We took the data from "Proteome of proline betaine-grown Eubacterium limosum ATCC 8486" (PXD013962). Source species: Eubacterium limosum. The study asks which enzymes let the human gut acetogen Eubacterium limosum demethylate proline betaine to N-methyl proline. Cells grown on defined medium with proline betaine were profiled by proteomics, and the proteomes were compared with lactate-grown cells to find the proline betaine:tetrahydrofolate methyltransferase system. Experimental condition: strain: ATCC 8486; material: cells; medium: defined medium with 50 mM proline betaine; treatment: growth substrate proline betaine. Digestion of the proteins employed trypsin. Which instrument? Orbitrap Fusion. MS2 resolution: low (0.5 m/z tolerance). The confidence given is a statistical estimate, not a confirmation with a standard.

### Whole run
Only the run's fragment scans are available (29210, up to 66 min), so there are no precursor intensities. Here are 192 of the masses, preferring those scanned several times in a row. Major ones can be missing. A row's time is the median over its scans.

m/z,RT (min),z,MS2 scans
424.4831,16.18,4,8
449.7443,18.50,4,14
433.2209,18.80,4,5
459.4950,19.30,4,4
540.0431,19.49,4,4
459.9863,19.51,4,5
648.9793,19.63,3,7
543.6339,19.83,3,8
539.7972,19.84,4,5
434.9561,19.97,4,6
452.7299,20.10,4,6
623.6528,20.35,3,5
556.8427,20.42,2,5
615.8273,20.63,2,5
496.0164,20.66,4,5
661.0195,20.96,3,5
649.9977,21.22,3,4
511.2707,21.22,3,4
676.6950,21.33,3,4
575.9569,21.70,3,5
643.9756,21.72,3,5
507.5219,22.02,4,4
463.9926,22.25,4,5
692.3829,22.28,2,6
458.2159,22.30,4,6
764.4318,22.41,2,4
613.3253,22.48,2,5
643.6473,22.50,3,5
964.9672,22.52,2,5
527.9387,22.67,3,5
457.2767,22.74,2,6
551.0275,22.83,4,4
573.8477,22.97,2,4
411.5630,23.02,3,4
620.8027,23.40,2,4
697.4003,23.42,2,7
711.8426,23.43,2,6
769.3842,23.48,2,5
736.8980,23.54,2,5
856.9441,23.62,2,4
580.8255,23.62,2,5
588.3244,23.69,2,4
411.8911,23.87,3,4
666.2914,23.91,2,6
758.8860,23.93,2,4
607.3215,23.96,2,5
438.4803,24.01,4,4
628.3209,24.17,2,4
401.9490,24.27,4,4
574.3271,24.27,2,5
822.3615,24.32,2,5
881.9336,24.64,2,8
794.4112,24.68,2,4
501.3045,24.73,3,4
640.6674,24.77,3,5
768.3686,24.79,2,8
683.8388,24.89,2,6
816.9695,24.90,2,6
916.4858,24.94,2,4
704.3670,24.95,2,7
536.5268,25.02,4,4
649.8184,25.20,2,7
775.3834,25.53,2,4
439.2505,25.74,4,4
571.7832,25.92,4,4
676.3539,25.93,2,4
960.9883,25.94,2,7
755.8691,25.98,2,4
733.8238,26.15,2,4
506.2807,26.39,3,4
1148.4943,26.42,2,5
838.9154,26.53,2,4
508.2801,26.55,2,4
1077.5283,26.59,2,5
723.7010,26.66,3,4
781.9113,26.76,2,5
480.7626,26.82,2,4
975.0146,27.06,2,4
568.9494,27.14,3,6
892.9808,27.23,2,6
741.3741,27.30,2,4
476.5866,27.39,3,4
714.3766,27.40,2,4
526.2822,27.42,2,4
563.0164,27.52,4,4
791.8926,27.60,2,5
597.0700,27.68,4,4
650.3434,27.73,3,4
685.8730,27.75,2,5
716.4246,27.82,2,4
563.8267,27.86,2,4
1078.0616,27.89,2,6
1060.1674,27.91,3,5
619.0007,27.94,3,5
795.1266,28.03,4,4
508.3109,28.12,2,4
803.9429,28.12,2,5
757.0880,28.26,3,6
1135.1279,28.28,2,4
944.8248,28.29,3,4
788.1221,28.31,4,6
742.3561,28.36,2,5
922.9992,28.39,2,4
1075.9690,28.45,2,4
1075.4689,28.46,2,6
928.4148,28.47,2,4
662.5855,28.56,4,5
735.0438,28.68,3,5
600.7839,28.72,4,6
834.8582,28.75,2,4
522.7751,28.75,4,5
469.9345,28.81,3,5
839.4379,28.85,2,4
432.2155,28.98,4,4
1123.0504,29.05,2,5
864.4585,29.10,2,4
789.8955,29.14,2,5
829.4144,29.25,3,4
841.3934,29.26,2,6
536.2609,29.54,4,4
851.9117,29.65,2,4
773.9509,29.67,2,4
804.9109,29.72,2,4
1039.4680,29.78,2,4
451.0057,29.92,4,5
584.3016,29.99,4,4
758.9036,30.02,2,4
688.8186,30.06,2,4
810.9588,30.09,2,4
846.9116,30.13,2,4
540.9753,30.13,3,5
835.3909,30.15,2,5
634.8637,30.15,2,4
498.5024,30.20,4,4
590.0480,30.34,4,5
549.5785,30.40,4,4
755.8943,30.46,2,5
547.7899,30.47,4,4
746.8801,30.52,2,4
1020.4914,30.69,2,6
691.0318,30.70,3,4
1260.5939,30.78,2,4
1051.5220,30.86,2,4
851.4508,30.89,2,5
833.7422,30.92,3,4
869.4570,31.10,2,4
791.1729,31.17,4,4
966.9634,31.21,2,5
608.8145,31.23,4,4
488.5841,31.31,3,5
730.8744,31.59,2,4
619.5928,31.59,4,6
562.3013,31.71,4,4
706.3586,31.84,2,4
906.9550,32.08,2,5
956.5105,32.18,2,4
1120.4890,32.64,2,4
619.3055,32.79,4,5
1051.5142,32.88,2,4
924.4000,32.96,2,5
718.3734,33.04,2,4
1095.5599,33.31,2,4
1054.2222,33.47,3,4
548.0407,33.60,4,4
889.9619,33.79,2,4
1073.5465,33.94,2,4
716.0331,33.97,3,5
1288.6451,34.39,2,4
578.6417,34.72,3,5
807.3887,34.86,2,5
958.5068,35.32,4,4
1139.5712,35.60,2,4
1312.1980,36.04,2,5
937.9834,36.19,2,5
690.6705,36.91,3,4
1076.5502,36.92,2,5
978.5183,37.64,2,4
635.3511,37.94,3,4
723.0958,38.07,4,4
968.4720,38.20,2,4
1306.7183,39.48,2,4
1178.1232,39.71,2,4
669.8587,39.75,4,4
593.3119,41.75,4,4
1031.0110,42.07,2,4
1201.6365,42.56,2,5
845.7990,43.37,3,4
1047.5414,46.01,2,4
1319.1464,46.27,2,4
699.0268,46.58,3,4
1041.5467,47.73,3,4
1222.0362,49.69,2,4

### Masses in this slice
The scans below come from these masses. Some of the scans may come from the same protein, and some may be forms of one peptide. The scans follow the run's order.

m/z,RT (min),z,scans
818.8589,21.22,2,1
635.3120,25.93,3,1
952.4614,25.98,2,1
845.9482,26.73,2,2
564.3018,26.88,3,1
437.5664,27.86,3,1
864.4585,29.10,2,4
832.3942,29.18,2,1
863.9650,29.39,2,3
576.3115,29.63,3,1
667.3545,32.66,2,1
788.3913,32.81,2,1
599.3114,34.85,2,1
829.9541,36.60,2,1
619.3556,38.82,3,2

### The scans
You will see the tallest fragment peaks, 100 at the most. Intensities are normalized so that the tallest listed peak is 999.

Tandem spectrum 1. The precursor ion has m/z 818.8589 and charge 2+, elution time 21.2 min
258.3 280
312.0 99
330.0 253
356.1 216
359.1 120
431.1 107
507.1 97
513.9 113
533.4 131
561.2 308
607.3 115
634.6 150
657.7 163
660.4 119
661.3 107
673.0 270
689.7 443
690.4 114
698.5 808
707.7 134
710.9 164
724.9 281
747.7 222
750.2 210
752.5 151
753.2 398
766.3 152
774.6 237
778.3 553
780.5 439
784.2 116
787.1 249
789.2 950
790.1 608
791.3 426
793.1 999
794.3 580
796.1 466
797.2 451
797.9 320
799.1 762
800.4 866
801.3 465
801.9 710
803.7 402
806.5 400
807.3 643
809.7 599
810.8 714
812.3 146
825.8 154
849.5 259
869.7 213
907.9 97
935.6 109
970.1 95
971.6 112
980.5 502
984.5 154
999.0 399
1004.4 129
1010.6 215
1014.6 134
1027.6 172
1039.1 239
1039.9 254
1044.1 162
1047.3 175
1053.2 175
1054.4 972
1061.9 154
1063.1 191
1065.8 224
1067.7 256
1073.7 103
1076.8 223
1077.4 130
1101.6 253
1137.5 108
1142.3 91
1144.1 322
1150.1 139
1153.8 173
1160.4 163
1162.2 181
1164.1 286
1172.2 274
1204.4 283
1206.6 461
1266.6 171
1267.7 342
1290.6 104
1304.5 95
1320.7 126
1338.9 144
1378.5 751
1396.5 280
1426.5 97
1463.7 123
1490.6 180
Explained peaks: -
Interpretation: unknown

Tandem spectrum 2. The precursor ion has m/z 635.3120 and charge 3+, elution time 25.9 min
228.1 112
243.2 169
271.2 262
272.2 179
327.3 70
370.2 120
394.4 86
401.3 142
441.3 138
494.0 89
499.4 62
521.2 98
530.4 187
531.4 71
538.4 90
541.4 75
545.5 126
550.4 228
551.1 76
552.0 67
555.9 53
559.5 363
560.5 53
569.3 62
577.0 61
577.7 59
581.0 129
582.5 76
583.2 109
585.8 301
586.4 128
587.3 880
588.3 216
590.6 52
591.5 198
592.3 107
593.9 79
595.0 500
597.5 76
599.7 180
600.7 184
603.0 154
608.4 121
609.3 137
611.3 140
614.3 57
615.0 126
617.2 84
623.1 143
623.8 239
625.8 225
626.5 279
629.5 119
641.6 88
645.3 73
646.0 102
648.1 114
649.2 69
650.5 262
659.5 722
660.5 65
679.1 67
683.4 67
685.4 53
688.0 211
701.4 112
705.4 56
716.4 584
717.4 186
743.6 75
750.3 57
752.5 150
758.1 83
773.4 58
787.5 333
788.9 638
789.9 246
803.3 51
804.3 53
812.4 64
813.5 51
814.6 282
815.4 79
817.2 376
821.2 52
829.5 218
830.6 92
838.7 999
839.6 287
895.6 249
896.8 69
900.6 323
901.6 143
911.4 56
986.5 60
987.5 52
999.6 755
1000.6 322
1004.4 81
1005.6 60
Explained peaks:
394.4  y7++
401.3  y3
494.0  b9-H2O++
530.4  y4
531.4  y4 M+1
559.5  b10++
569.3  y5-H2O
585.8  b11-H2O++
587.3  y5
588.3  y5 M+1
595.0  b11++
614.3  b5
629.5  prec-H2O+++
646.0  y12++
659.5  b12++
688.0  b13++
716.4  y6
717.4  y6 M+1
752.5  b14++
758.1  y14++
787.5  y7
814.6  y15++
817.2  b15++
900.6  y8
901.6  y8 M+1
986.5  b9-H2O
Interpretation: IYLSHMGTTLAEGEEPR [firm, 99%]
Source protein: Secondary thiamine-phosphate synthase enzyme YjbQ (B2M23_00690, A0AAC9W1R0)

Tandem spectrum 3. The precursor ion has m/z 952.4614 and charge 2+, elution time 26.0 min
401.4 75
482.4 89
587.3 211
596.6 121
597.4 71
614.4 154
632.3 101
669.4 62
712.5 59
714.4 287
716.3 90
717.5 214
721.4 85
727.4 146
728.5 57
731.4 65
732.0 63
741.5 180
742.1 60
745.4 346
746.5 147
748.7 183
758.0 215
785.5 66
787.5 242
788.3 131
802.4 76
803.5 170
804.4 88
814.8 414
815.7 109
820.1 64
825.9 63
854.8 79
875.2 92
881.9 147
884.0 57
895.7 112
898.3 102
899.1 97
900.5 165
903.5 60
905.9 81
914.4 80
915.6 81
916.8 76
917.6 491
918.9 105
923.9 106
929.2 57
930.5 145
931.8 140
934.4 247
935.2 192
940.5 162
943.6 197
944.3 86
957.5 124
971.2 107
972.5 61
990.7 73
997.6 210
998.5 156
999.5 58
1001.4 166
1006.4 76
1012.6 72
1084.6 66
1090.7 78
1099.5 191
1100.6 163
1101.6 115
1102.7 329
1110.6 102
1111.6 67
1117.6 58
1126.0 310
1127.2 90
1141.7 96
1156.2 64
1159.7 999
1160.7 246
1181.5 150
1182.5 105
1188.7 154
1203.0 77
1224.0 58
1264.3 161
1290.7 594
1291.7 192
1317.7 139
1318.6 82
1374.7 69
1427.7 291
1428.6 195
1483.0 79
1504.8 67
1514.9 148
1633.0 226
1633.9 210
The same neutral mass as scan 2, at another charge and at about the same time. Shared peaks include scan 2's b5, y3, y5, y6, y7, y8, y14++ and y15++.
Explained peaks:
401.4  y3
587.3  y5
614.4  b5
714.4  y13++
716.3  y6
717.5  a6
727.4  b6-H2O
745.4  b6
746.5  b6 M+1
758.0  y14++
785.5  b7-NH3
787.5  y7
788.3  y7 M+1
802.4  b7
814.8  y15++
900.5  y8
903.5  b8
943.6  prec-H2O++
1001.4  y9
1084.6  y10-H2O
1102.7  y10
1117.6  b10
1141.7  y11-H2O
1159.7  y11
1160.7  y11 M+1
1188.7  b11
1290.7  y12
1291.7  y12 M+1
1317.7  b12
1318.6  b12 M+1
1374.7  b13
1427.7  y13
1428.6  y13 M+1
1514.9  y14
1633.0  b15
1633.9  b15 M+1
Interpretation: IYLSHMGTTLAEGEEPR [firm, 99%]
Source protein: Secondary thiamine-phosphate synthase enzyme YjbQ (B2M23_00690, A0AAC9W1R0)

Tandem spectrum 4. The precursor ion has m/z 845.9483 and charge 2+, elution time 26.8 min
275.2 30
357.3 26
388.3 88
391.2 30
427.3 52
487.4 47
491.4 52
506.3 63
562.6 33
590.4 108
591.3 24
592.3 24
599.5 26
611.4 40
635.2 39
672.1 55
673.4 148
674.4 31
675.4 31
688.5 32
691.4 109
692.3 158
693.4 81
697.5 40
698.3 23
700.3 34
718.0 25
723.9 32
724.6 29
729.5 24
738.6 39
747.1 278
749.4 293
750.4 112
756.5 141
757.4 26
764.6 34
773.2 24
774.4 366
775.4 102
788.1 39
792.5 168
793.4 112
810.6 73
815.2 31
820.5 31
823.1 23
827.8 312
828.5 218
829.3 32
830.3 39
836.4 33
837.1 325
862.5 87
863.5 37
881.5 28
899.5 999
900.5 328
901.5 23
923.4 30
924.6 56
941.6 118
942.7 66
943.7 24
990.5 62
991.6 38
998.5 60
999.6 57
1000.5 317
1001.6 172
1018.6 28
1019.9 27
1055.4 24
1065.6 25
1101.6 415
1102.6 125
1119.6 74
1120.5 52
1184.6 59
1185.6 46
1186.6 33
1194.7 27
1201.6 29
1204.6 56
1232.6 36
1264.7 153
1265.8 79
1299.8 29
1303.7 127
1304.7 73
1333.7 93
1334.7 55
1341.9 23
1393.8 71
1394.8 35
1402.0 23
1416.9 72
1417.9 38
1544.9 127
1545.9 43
Explained peaks:
275.2  y2
388.3  y3
427.3  b4
487.4  y4
590.4  b5
591.3  b5 M+1
599.5  y5-NH3
673.4  y6 or b6-H2O
691.4  b6
747.1  y13++
774.4  b7-H2O
775.4  b7-H2O M+1
792.5  b7
837.1  prec-H2O++
881.5  y8-H2O
899.5  y8
900.5  y8 M+1
990.5  a9
1000.5  y9
1001.6  y9 M+1
1018.6  b9
1101.6  y10
1102.6  y10 M+1
1204.6  b11
1264.7  y11
1265.8  y11 M+1
1303.7  b12
1304.7  b12 M+1
1393.8  y12
1394.8  y12 M+1
1416.9  b13
1417.9  b13 M+1
1544.9  b14
1545.9  b14 M+1
Interpretation: VVVEYTTPEGEVLQK [firm, 99%]
Source protein: Peptide deformylase (def, A0AAC9QTL8)

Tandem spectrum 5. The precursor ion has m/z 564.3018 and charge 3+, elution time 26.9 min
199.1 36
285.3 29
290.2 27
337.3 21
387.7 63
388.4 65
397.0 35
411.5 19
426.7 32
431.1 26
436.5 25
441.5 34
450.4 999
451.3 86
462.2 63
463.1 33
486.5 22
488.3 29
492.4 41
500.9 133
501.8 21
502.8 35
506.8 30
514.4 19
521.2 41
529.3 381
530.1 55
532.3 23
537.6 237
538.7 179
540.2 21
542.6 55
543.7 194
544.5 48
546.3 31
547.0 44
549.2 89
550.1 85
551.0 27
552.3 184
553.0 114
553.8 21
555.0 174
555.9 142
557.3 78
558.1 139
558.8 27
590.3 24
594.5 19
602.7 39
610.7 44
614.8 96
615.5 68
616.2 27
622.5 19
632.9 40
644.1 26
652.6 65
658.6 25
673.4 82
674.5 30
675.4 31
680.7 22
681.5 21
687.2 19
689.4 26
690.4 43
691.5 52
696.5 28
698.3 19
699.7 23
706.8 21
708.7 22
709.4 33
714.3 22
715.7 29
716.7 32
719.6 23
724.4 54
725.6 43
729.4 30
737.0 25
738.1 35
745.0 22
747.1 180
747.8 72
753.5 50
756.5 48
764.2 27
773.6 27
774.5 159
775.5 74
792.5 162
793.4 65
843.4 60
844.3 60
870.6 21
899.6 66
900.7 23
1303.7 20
The same neutral mass as scan 4, in a different charge state and at about the same time. Recurring here: scan 4's b5, b6, b7, b12, y3, y8 and y13++.
Explained peaks:
199.1  b2
388.4  y3
450.4  y8++
500.9  y9++ or b9-H2O++
529.3  b10-H2O++
590.3  b5
632.9  y11++
673.4  y6
674.5  y6 M+1
691.5  b6
747.1  y13++
774.5  b7-H2O
775.5  b7-H2O M+1
792.5  b7
793.4  b7 M+1
899.6  y8
900.7  y8 M+1
1303.7  b12
Interpretation: VVVEYTTPEGEVLQK [firm, 99%]
Source protein: Peptide deformylase (def, A0AAC9QTL8)

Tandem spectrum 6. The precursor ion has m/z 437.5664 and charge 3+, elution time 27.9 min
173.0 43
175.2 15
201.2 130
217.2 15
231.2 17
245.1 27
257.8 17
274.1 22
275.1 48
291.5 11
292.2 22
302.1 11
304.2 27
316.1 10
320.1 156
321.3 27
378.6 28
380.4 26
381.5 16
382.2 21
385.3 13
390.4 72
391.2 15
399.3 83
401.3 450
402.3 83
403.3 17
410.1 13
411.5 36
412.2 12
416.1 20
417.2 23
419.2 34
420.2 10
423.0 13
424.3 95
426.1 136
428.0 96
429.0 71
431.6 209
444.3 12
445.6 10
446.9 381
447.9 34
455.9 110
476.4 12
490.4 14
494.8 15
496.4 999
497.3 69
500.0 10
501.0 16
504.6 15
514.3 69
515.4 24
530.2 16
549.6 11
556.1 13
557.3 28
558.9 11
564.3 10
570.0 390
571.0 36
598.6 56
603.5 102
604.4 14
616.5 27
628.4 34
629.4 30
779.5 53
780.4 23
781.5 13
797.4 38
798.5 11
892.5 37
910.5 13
Explained peaks:
173.0  b2
201.2  y3++
304.2  y2
320.1  b3
399.3  b7++
401.3  y3
402.3  y3 M+1
419.2  b4
420.2  b4 M+1
431.6  prec-H2O+++
446.9  y7++
455.9  b8++
496.4  y8++
514.3  y4
515.4  y4 M+1
570.0  y9++
797.4  b7
798.5  b7 M+1
Interpretation: DGFVHIQIPER [firm, 99%]
Source protein: Secondary thiamine-phosphate synthase enzyme YjbQ (B2M23_00690, A0AAC9W1R0)

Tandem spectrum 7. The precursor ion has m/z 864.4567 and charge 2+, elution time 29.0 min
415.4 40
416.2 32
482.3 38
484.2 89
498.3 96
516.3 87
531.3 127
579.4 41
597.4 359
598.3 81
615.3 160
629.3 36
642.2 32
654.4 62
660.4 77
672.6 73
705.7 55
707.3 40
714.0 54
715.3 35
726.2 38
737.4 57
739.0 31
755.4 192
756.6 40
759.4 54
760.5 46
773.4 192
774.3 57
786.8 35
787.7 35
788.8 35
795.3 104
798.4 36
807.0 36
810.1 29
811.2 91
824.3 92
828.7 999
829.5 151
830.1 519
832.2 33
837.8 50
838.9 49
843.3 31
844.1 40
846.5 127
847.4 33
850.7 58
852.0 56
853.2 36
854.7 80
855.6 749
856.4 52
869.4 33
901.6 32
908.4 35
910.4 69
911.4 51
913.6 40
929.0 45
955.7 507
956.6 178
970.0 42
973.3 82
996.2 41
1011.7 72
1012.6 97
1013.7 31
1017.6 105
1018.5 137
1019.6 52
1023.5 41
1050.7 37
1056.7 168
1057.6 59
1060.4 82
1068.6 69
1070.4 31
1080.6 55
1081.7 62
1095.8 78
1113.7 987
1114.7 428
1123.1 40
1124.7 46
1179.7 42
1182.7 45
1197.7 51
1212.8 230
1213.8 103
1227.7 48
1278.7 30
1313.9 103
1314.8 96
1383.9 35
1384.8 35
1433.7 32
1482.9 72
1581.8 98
Explained peaks:
415.4  b4
498.3  b5-H2O
516.3  b5
531.3  y5
597.4  b6-H2O
598.3  b6-H2O M+1
615.3  b6
654.4  b7-H2O
660.4  y6
755.4  b8-H2O
756.6  b8-H2O M+1
759.4  y7
773.4  b8
774.3  b8 M+1
855.6  prec-H2O++
955.7  y9
956.6  y9 M+1
1050.7  b11-H2O
1056.7  y10
1057.6  y10 M+1
1068.6  b11
1113.7  y11
1114.7  y11 M+1
1179.7  b12-H2O
1197.7  b12
1212.8  y12
1213.8  y12 M+1
1313.9  y13
1314.8  y13 M+1
1383.9  b14
1384.8  b14 M+1
1482.9  b15
1581.8  b16
Interpretation: DGELTVGTPVVEN[Deamidated]AVVK [firm, 98%]
Source protein: Large ribosomal subunit protein bL21 (rplU, A0AAC9QWN6)

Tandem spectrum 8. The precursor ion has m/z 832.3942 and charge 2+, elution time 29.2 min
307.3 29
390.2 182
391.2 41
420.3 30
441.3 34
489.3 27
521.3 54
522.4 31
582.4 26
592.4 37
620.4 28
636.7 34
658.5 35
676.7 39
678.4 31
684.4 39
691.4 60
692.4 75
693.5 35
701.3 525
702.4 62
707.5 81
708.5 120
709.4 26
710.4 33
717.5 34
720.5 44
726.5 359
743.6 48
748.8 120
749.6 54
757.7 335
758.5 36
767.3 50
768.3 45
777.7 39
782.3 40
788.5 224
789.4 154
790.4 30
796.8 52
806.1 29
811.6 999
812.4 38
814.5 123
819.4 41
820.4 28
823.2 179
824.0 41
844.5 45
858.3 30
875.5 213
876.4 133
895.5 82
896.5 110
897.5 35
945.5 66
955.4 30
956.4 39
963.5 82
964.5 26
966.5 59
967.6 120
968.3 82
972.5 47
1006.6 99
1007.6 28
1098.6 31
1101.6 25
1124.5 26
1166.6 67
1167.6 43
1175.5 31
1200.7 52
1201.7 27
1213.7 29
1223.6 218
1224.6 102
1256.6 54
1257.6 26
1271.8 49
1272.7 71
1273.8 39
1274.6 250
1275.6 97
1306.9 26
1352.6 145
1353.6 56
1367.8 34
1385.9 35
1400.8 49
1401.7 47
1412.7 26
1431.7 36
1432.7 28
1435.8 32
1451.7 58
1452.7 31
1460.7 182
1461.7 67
Explained peaks:
390.2  y3
391.2  y3 M+1
441.3  b4
489.3  y4
658.5  b6
684.4  y6-NH3
701.3  y6
702.4  y6 M+1
726.5  y13++
788.5  y7
789.4  b7
790.4  b7 M+1
823.2  prec-H2O++
875.5  y8
945.5  b9-H2O
963.5  b9
964.5  b9 M+1
1006.6  y9
1007.6  y9 M+1
1166.6  y10
1167.6  y10 M+1
1175.5  b11
1223.6  y11
1224.6  y11 M+1
1256.6  b12-H2O
1257.6  b12-H2O M+1
1274.6  b12
1275.6  b12 M+1
1352.6  y12
1353.6  y12 M+1
1451.7  y13
1452.7  y13 M+1
1460.7  b13
1461.7  b13 M+1
Interpretation: IVVEGC[Carbamidomethyl]MSSPDVWGK [firm, 99%]
Source protein: Peptide deformylase (def, A0AAC9QTL8)

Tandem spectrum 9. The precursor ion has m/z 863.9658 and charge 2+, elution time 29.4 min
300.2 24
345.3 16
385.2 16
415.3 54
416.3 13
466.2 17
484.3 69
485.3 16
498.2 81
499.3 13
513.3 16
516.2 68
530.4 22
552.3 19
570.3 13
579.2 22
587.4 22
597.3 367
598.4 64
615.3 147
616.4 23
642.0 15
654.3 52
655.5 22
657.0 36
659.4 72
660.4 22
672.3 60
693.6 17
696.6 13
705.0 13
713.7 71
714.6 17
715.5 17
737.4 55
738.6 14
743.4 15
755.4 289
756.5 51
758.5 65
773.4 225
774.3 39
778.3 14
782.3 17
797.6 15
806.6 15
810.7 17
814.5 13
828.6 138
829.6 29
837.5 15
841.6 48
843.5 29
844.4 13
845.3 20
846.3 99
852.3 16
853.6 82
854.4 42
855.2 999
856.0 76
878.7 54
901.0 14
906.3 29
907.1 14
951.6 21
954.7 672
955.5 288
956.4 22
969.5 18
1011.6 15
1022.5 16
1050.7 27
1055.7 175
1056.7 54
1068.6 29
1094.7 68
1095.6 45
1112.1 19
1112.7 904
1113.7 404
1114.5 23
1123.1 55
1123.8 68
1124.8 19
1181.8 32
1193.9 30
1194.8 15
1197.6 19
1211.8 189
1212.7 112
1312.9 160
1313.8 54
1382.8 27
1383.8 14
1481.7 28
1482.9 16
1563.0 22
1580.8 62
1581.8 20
Relative to scan 7, the neutral mass is about 0.98 Da lighter. Recurring here: that scan's b4, b5, b6, b8, b11 and b12.
Explained peaks:
345.3  y3
415.3  b4
498.2  b5-H2O
499.3  b5-H2O M+1
516.2  b5
530.4  y5
587.4  a6
597.3  b6-H2O
598.4  b6-H2O M+1
615.3  b6
616.4  b6 M+1
654.3  b7-H2O
657.0  y13++
659.4  y6
660.4  y6 M+1
672.3  b7
713.7  y14++
755.4  b8-H2O
756.5  b8-H2O M+1
758.5  y7
773.4  b8
774.3  b8 M+1
855.2  prec-H2O++
951.6  b10-H2O
954.7  y9
955.5  y9 M+1
969.5  b10
1050.7  b11-H2O
1055.7  y10
1056.7  y10 M+1
1068.6  b11
1094.7  y11-H2O
1112.7  y11
1113.7  y11 M+1
1197.6  b12
1211.8  y12
1212.7  y12 M+1
1312.9  y13
1313.8  y13 M+1
1382.8  b14
1383.8  b14 M+1
1481.7  b15
1482.9  b15 M+1
1563.0  b16-H2O
1580.8  b16
1581.8  b16 M+1
Interpretation: DGELTVGTPVVENAVVK [firm, 99%]
Source protein: Large ribosomal subunit protein bL21 (rplU, A0AAC9QWN6)

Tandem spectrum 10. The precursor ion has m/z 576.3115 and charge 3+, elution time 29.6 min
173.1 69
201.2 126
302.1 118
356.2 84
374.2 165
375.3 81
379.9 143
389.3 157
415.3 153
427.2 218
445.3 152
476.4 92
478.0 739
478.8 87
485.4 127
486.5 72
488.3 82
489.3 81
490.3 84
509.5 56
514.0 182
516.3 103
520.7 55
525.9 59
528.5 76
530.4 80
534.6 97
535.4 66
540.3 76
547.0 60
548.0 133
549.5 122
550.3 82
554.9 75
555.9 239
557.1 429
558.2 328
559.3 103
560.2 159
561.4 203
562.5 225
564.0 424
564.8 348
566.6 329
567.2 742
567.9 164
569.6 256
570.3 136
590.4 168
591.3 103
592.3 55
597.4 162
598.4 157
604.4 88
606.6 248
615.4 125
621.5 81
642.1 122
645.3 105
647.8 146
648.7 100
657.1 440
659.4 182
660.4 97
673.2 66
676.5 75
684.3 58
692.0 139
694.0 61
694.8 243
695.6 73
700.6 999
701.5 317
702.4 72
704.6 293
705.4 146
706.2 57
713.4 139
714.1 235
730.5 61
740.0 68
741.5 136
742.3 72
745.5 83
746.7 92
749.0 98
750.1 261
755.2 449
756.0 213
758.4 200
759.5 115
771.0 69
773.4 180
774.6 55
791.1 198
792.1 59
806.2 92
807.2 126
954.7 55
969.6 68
The same neutral mass as scan 9, at another charge and at about the same time. Recurring here: that scan's b8, b10, y5, y6, y7, y9, y13++ and y14++.
Explained peaks:
302.1  b3
415.3  b4
478.0  y9++
485.4  b10++
516.3  b5
525.9  b11-H2O++
528.5  y10++
530.4  y5
557.1  y11++
597.4  b6-H2O or y12-H2O++
606.6  y12++
615.4  b6
657.1  y13++
659.4  y6
660.4  y6 M+1
692.0  b14++
713.4  y14++
758.4  y7
759.5  y7 M+1
773.4  b8
774.6  b8 M+1
791.1  b16++
954.7  y9
969.6  b10
Interpretation: DGELTVGTPVVENAVVK [firm, 99%]
Source protein: Large ribosomal subunit protein bL21 (rplU, A0AAC9QWN6)

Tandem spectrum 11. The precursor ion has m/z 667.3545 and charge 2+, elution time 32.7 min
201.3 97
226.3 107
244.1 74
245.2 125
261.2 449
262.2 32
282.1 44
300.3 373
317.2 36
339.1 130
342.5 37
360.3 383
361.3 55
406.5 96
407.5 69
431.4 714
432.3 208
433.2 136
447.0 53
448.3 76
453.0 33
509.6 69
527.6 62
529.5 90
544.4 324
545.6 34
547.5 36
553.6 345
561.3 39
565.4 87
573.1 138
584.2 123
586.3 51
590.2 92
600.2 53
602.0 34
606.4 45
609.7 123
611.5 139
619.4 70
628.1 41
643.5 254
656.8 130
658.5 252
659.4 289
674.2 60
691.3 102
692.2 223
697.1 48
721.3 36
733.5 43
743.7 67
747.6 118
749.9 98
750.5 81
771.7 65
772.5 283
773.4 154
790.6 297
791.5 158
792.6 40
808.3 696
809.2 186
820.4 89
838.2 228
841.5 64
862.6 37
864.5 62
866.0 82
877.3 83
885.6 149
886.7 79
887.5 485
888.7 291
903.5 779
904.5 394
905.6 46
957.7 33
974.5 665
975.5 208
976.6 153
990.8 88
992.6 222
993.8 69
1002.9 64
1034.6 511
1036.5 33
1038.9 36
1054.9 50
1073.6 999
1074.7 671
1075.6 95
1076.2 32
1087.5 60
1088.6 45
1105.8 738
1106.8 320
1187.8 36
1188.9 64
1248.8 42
Explained peaks:
201.3  a2
244.1  y2-NH3
261.2  y2
300.3  b3
360.3  y3
361.3  y3 M+1
431.4  y4
432.3  y4 M+1
544.4  y5
553.6  y10++
643.5  y6
658.5  prec-H2O++
691.3  b6
772.5  y7
773.4  y7 M+1
790.6  b7
791.5  b7 M+1
885.6  b8-H2O
886.7  b8-H2O M+1
887.5  y8
888.7  y8 M+1
903.5  b8
904.5  b8 M+1
974.5  b9
975.5  b9 M+1
1034.6  y9
1073.6  b10
1074.7  b10 M+1
1105.8  y10
1106.8  y10 M+1
1187.8  b11
Interpretation: DIAFDEVLAVNK [firm, 99%]
Source protein: Large ribosomal subunit protein bL21 (rplU, A0AAC9QWN6)

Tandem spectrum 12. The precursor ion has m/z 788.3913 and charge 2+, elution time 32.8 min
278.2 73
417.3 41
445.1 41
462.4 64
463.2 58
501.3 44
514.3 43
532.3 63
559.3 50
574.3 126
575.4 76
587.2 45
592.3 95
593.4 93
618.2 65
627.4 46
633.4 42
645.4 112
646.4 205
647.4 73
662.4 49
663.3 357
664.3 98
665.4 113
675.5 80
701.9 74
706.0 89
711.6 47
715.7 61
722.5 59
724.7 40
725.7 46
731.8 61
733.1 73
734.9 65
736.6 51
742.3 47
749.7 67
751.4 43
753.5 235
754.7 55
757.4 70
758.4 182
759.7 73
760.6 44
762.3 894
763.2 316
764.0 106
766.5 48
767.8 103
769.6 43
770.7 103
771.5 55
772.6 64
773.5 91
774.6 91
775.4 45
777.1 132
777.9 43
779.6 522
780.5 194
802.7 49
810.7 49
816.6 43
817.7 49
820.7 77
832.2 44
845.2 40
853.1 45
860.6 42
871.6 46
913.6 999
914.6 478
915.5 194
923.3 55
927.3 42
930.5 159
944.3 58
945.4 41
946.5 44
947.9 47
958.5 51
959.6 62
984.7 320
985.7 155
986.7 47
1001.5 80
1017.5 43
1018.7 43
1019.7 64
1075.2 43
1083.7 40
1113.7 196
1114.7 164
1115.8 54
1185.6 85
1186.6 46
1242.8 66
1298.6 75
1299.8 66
Explained peaks: -
Interpretation: unassigned

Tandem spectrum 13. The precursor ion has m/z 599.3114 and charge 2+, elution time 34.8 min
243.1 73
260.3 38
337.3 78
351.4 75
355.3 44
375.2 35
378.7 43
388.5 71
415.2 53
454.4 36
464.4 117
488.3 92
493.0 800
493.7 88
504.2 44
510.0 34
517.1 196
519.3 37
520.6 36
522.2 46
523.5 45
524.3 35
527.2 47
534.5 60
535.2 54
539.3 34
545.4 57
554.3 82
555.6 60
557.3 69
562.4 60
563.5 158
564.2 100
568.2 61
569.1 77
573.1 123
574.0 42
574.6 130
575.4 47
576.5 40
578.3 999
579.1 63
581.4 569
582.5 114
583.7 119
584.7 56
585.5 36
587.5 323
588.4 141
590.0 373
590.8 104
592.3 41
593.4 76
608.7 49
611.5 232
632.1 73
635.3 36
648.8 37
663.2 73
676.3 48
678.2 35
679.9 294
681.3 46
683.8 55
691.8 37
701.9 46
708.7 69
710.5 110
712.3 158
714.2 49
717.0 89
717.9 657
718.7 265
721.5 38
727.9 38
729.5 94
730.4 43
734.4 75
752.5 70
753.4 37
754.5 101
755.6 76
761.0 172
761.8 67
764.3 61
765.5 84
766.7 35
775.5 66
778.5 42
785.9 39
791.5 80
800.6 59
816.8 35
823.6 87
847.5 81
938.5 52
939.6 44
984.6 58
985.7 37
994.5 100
Explained peaks:
260.3  b3
351.4  y3
464.4  y4
504.2  b5-H2O
522.2  b5
563.5  y5
590.0  prec-H2O++
635.3  b6
734.4  b7
791.5  y7
847.5  b8
938.5  y8
994.5  b9
Interpretation: SGDFDLVLFGK [good, 90%]
Source protein: Electron transfer flavoprotein alpha/beta-subunit N-terminal domain-containing protein (B2M23_12020, A0AAC9QVD5)

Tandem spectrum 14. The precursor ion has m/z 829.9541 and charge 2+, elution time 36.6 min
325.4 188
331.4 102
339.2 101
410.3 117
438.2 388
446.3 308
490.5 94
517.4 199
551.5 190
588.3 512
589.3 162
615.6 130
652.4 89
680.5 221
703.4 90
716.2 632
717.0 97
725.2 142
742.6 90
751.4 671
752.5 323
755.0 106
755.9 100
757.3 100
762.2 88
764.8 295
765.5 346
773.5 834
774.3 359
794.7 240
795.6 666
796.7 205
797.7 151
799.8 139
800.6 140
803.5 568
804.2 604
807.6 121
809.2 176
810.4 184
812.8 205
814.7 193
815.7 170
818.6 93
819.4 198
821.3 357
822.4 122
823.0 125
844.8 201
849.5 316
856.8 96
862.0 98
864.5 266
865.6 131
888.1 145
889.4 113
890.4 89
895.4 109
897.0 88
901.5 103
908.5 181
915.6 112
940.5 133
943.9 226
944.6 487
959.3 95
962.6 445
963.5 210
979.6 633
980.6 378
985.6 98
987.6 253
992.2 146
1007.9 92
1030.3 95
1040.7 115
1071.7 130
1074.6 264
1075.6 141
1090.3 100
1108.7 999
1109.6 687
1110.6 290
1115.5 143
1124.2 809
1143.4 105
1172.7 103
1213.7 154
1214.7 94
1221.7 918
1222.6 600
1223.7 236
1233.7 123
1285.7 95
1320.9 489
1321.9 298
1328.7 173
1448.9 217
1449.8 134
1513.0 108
Explained peaks:
331.4  y3
339.2  b3
410.3  a4
438.2  b4
446.3  y4
490.5  y9++
517.4  y5
551.5  b5
588.3  y6
589.3  y6 M+1
652.4  a6
680.5  b6
751.4  y7
752.5  y7 M+1
773.5  y14++
795.6  b7
796.7  b7 M+1
821.3  prec-H2O++
864.5  y8
865.6  y8 M+1
908.5  b8
979.6  y9
980.6  y9 M+1
1071.7  b9
1108.7  y10
1109.6  y10 M+1
1213.7  b11
1214.7  b11 M+1
1221.7  y11
1222.6  y11 M+1
1320.9  y12
1321.9  y12 M+1
1328.7  b12
1448.9  y13
1449.8  y13 M+1
1513.0  b14
Interpretation: LPQVLEDLYAADLAK [firm, 99%]
Source protein: Secondary thiamine-phosphate synthase enzyme YjbQ (B2M23_00690, A0AAC9W1R0)

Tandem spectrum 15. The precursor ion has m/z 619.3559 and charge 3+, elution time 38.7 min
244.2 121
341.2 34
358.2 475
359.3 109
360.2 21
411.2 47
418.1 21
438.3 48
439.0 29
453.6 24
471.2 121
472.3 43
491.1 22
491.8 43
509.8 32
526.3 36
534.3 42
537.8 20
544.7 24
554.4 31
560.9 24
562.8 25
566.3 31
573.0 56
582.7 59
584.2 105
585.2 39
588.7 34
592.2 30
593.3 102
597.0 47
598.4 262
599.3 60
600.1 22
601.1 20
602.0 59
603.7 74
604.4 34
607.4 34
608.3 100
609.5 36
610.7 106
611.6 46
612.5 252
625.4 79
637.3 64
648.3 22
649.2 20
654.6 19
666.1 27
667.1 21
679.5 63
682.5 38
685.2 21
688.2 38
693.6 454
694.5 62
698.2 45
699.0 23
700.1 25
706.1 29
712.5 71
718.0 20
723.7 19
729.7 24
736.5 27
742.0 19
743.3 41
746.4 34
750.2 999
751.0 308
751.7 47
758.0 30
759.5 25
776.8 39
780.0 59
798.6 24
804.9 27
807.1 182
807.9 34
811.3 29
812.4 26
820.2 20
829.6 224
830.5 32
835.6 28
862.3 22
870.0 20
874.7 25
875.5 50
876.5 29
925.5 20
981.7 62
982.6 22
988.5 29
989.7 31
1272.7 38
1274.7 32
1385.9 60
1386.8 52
Explained peaks:
244.2  y2
341.2  y3-NH3
358.2  y3
359.3  y3 M+1
471.2  y4
472.3  y4 M+1
526.3  b5
584.2  y5
585.2  y5 M+1
625.4  b6
666.1  y12++
682.5  b7
693.6  b13++
712.5  y6
750.2  b14++
780.0  y14++
807.1  b15++
829.6  y15++
875.5  y7
876.5  y7 M+1
981.7  b10
982.6  b10 M+1
1272.7  b12
1385.9  b13
1386.8  b13 M+1
Interpretation: VVVIDVGEGLYQLINPK [firm, 99%]
Source protein: Peptide deformylase (def, A0AAC9QTL8)

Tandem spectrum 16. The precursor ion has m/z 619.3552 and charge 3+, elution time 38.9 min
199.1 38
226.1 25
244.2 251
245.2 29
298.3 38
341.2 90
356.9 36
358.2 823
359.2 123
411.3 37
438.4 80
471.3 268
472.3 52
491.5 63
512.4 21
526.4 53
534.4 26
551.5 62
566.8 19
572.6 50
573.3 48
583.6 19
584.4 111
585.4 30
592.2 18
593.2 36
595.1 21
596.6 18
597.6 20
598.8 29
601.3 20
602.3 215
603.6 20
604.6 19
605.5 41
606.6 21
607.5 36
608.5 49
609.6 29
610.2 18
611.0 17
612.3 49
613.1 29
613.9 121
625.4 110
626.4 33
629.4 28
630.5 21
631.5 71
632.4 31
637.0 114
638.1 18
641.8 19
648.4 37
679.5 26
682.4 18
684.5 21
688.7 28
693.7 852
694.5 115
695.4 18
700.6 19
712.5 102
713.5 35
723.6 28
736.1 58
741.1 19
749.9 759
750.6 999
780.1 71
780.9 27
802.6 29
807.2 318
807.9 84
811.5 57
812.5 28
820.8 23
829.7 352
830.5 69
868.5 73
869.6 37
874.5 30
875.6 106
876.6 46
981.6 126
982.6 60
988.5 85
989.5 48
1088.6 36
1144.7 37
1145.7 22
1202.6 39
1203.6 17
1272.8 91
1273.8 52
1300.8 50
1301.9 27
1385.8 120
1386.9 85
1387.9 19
The same precursor as scan 15 and at about the same time. The peaks in common include that scan's y2, y3, y4, y5, y6, y7, y14++ and y15++.
Explained peaks:
199.1  b2
226.1  y2-H2O
244.2  y2
298.3  b3
341.2  y3-NH3
358.2  y3
359.2  y3 M+1
411.3  b4
438.4  y7++
471.3  y4
472.3  y4 M+1
491.5  b10++
526.4  b5
584.4  y5
585.4  y5 M+1
625.4  b6
626.4  b6 M+1
637.0  b12++
682.4  b7
693.7  b13++
712.5  y6
713.5  y6 M+1
723.6  y13++
749.9  b14++
780.1  y14++
807.2  b15++
811.5  b8
812.5  b8 M+1
829.7  y15++
868.5  b9
869.6  b9 M+1
875.6  y7
876.6  y7 M+1
981.6  b10
982.6  b10 M+1
988.5  y8
989.5  y8 M+1
1144.7  b11
1145.7  b11 M+1
1272.8  b12
1273.8  b12 M+1
1385.8  b13
1386.9  b13 M+1
Interpretation: VVVIDVGEGLYQLINPK [firm, 99%]
Source protein: Peptide deformylase (def, A0AAC9QTL8)

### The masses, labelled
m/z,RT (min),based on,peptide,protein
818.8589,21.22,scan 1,unknown,-
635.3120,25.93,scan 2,IYLSHMGTTLAEGEEPR,Secondary thiamine-phosphate synthase enzyme YjbQ (A0AAC9W1R0)
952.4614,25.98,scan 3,IYLSHMGTTLAEGEEPR,Secondary thiamine-phosphate synthase enzyme YjbQ (A0AAC9W1R0)
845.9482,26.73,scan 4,VVVEYTTPEGEVLQK,def
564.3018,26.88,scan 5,VVVEYTTPEGEVLQK,def
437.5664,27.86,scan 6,DGFVHIQIPER,Secondary thiamine-phosphate synthase enzyme YjbQ (A0AAC9W1R0)
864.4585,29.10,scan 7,DGELTVGTPVVEN[Deamidated]AVVK,rplU
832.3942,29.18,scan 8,IVVEGC[Carbamidomethyl]MSSPDVWGK,def
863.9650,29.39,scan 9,DGELTVGTPVVENAVVK,rplU
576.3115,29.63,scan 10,DGELTVGTPVVENAVVK,rplU
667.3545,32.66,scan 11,DIAFDEVLAVNK,rplU
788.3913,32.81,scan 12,unknown,-
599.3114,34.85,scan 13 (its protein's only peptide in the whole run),SGDFDLVLFGK,Electron transfer flavoprotein alpha/beta-subunit N-terminal domain-containing protein (A0AAC9QVD5) (rests on one peptide)
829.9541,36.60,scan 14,LPQVLEDLYAADLAK,Secondary thiamine-phosphate synthase enzyme YjbQ (A0AAC9W1R0)
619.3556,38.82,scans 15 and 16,VVVIDVGEGLYQLINPK,def

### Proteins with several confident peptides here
- Scans 2, 3, 6 and 14: 3 peptides of Secondary thiamine-phosphate synthase enzyme YjbQ (B2M23_00690, A0AAC9W1R0). These scans cover residues 32-42 and 124-155 of its 199 residues.
- Scans 4, 5, 8, 15 and 16: 3 peptides of Peptide deformylase (def, A0AAC9QTL8). These scans cover residues 59-75, 84-98 and 105-119 of its 151 residues.
- Scans 7, 9, 10 and 11: 2 peptides of Large ribosomal subunit protein bL21 (rplU, A0AAC9QWN6). These scans cover residues 33-61 of its 104 residues.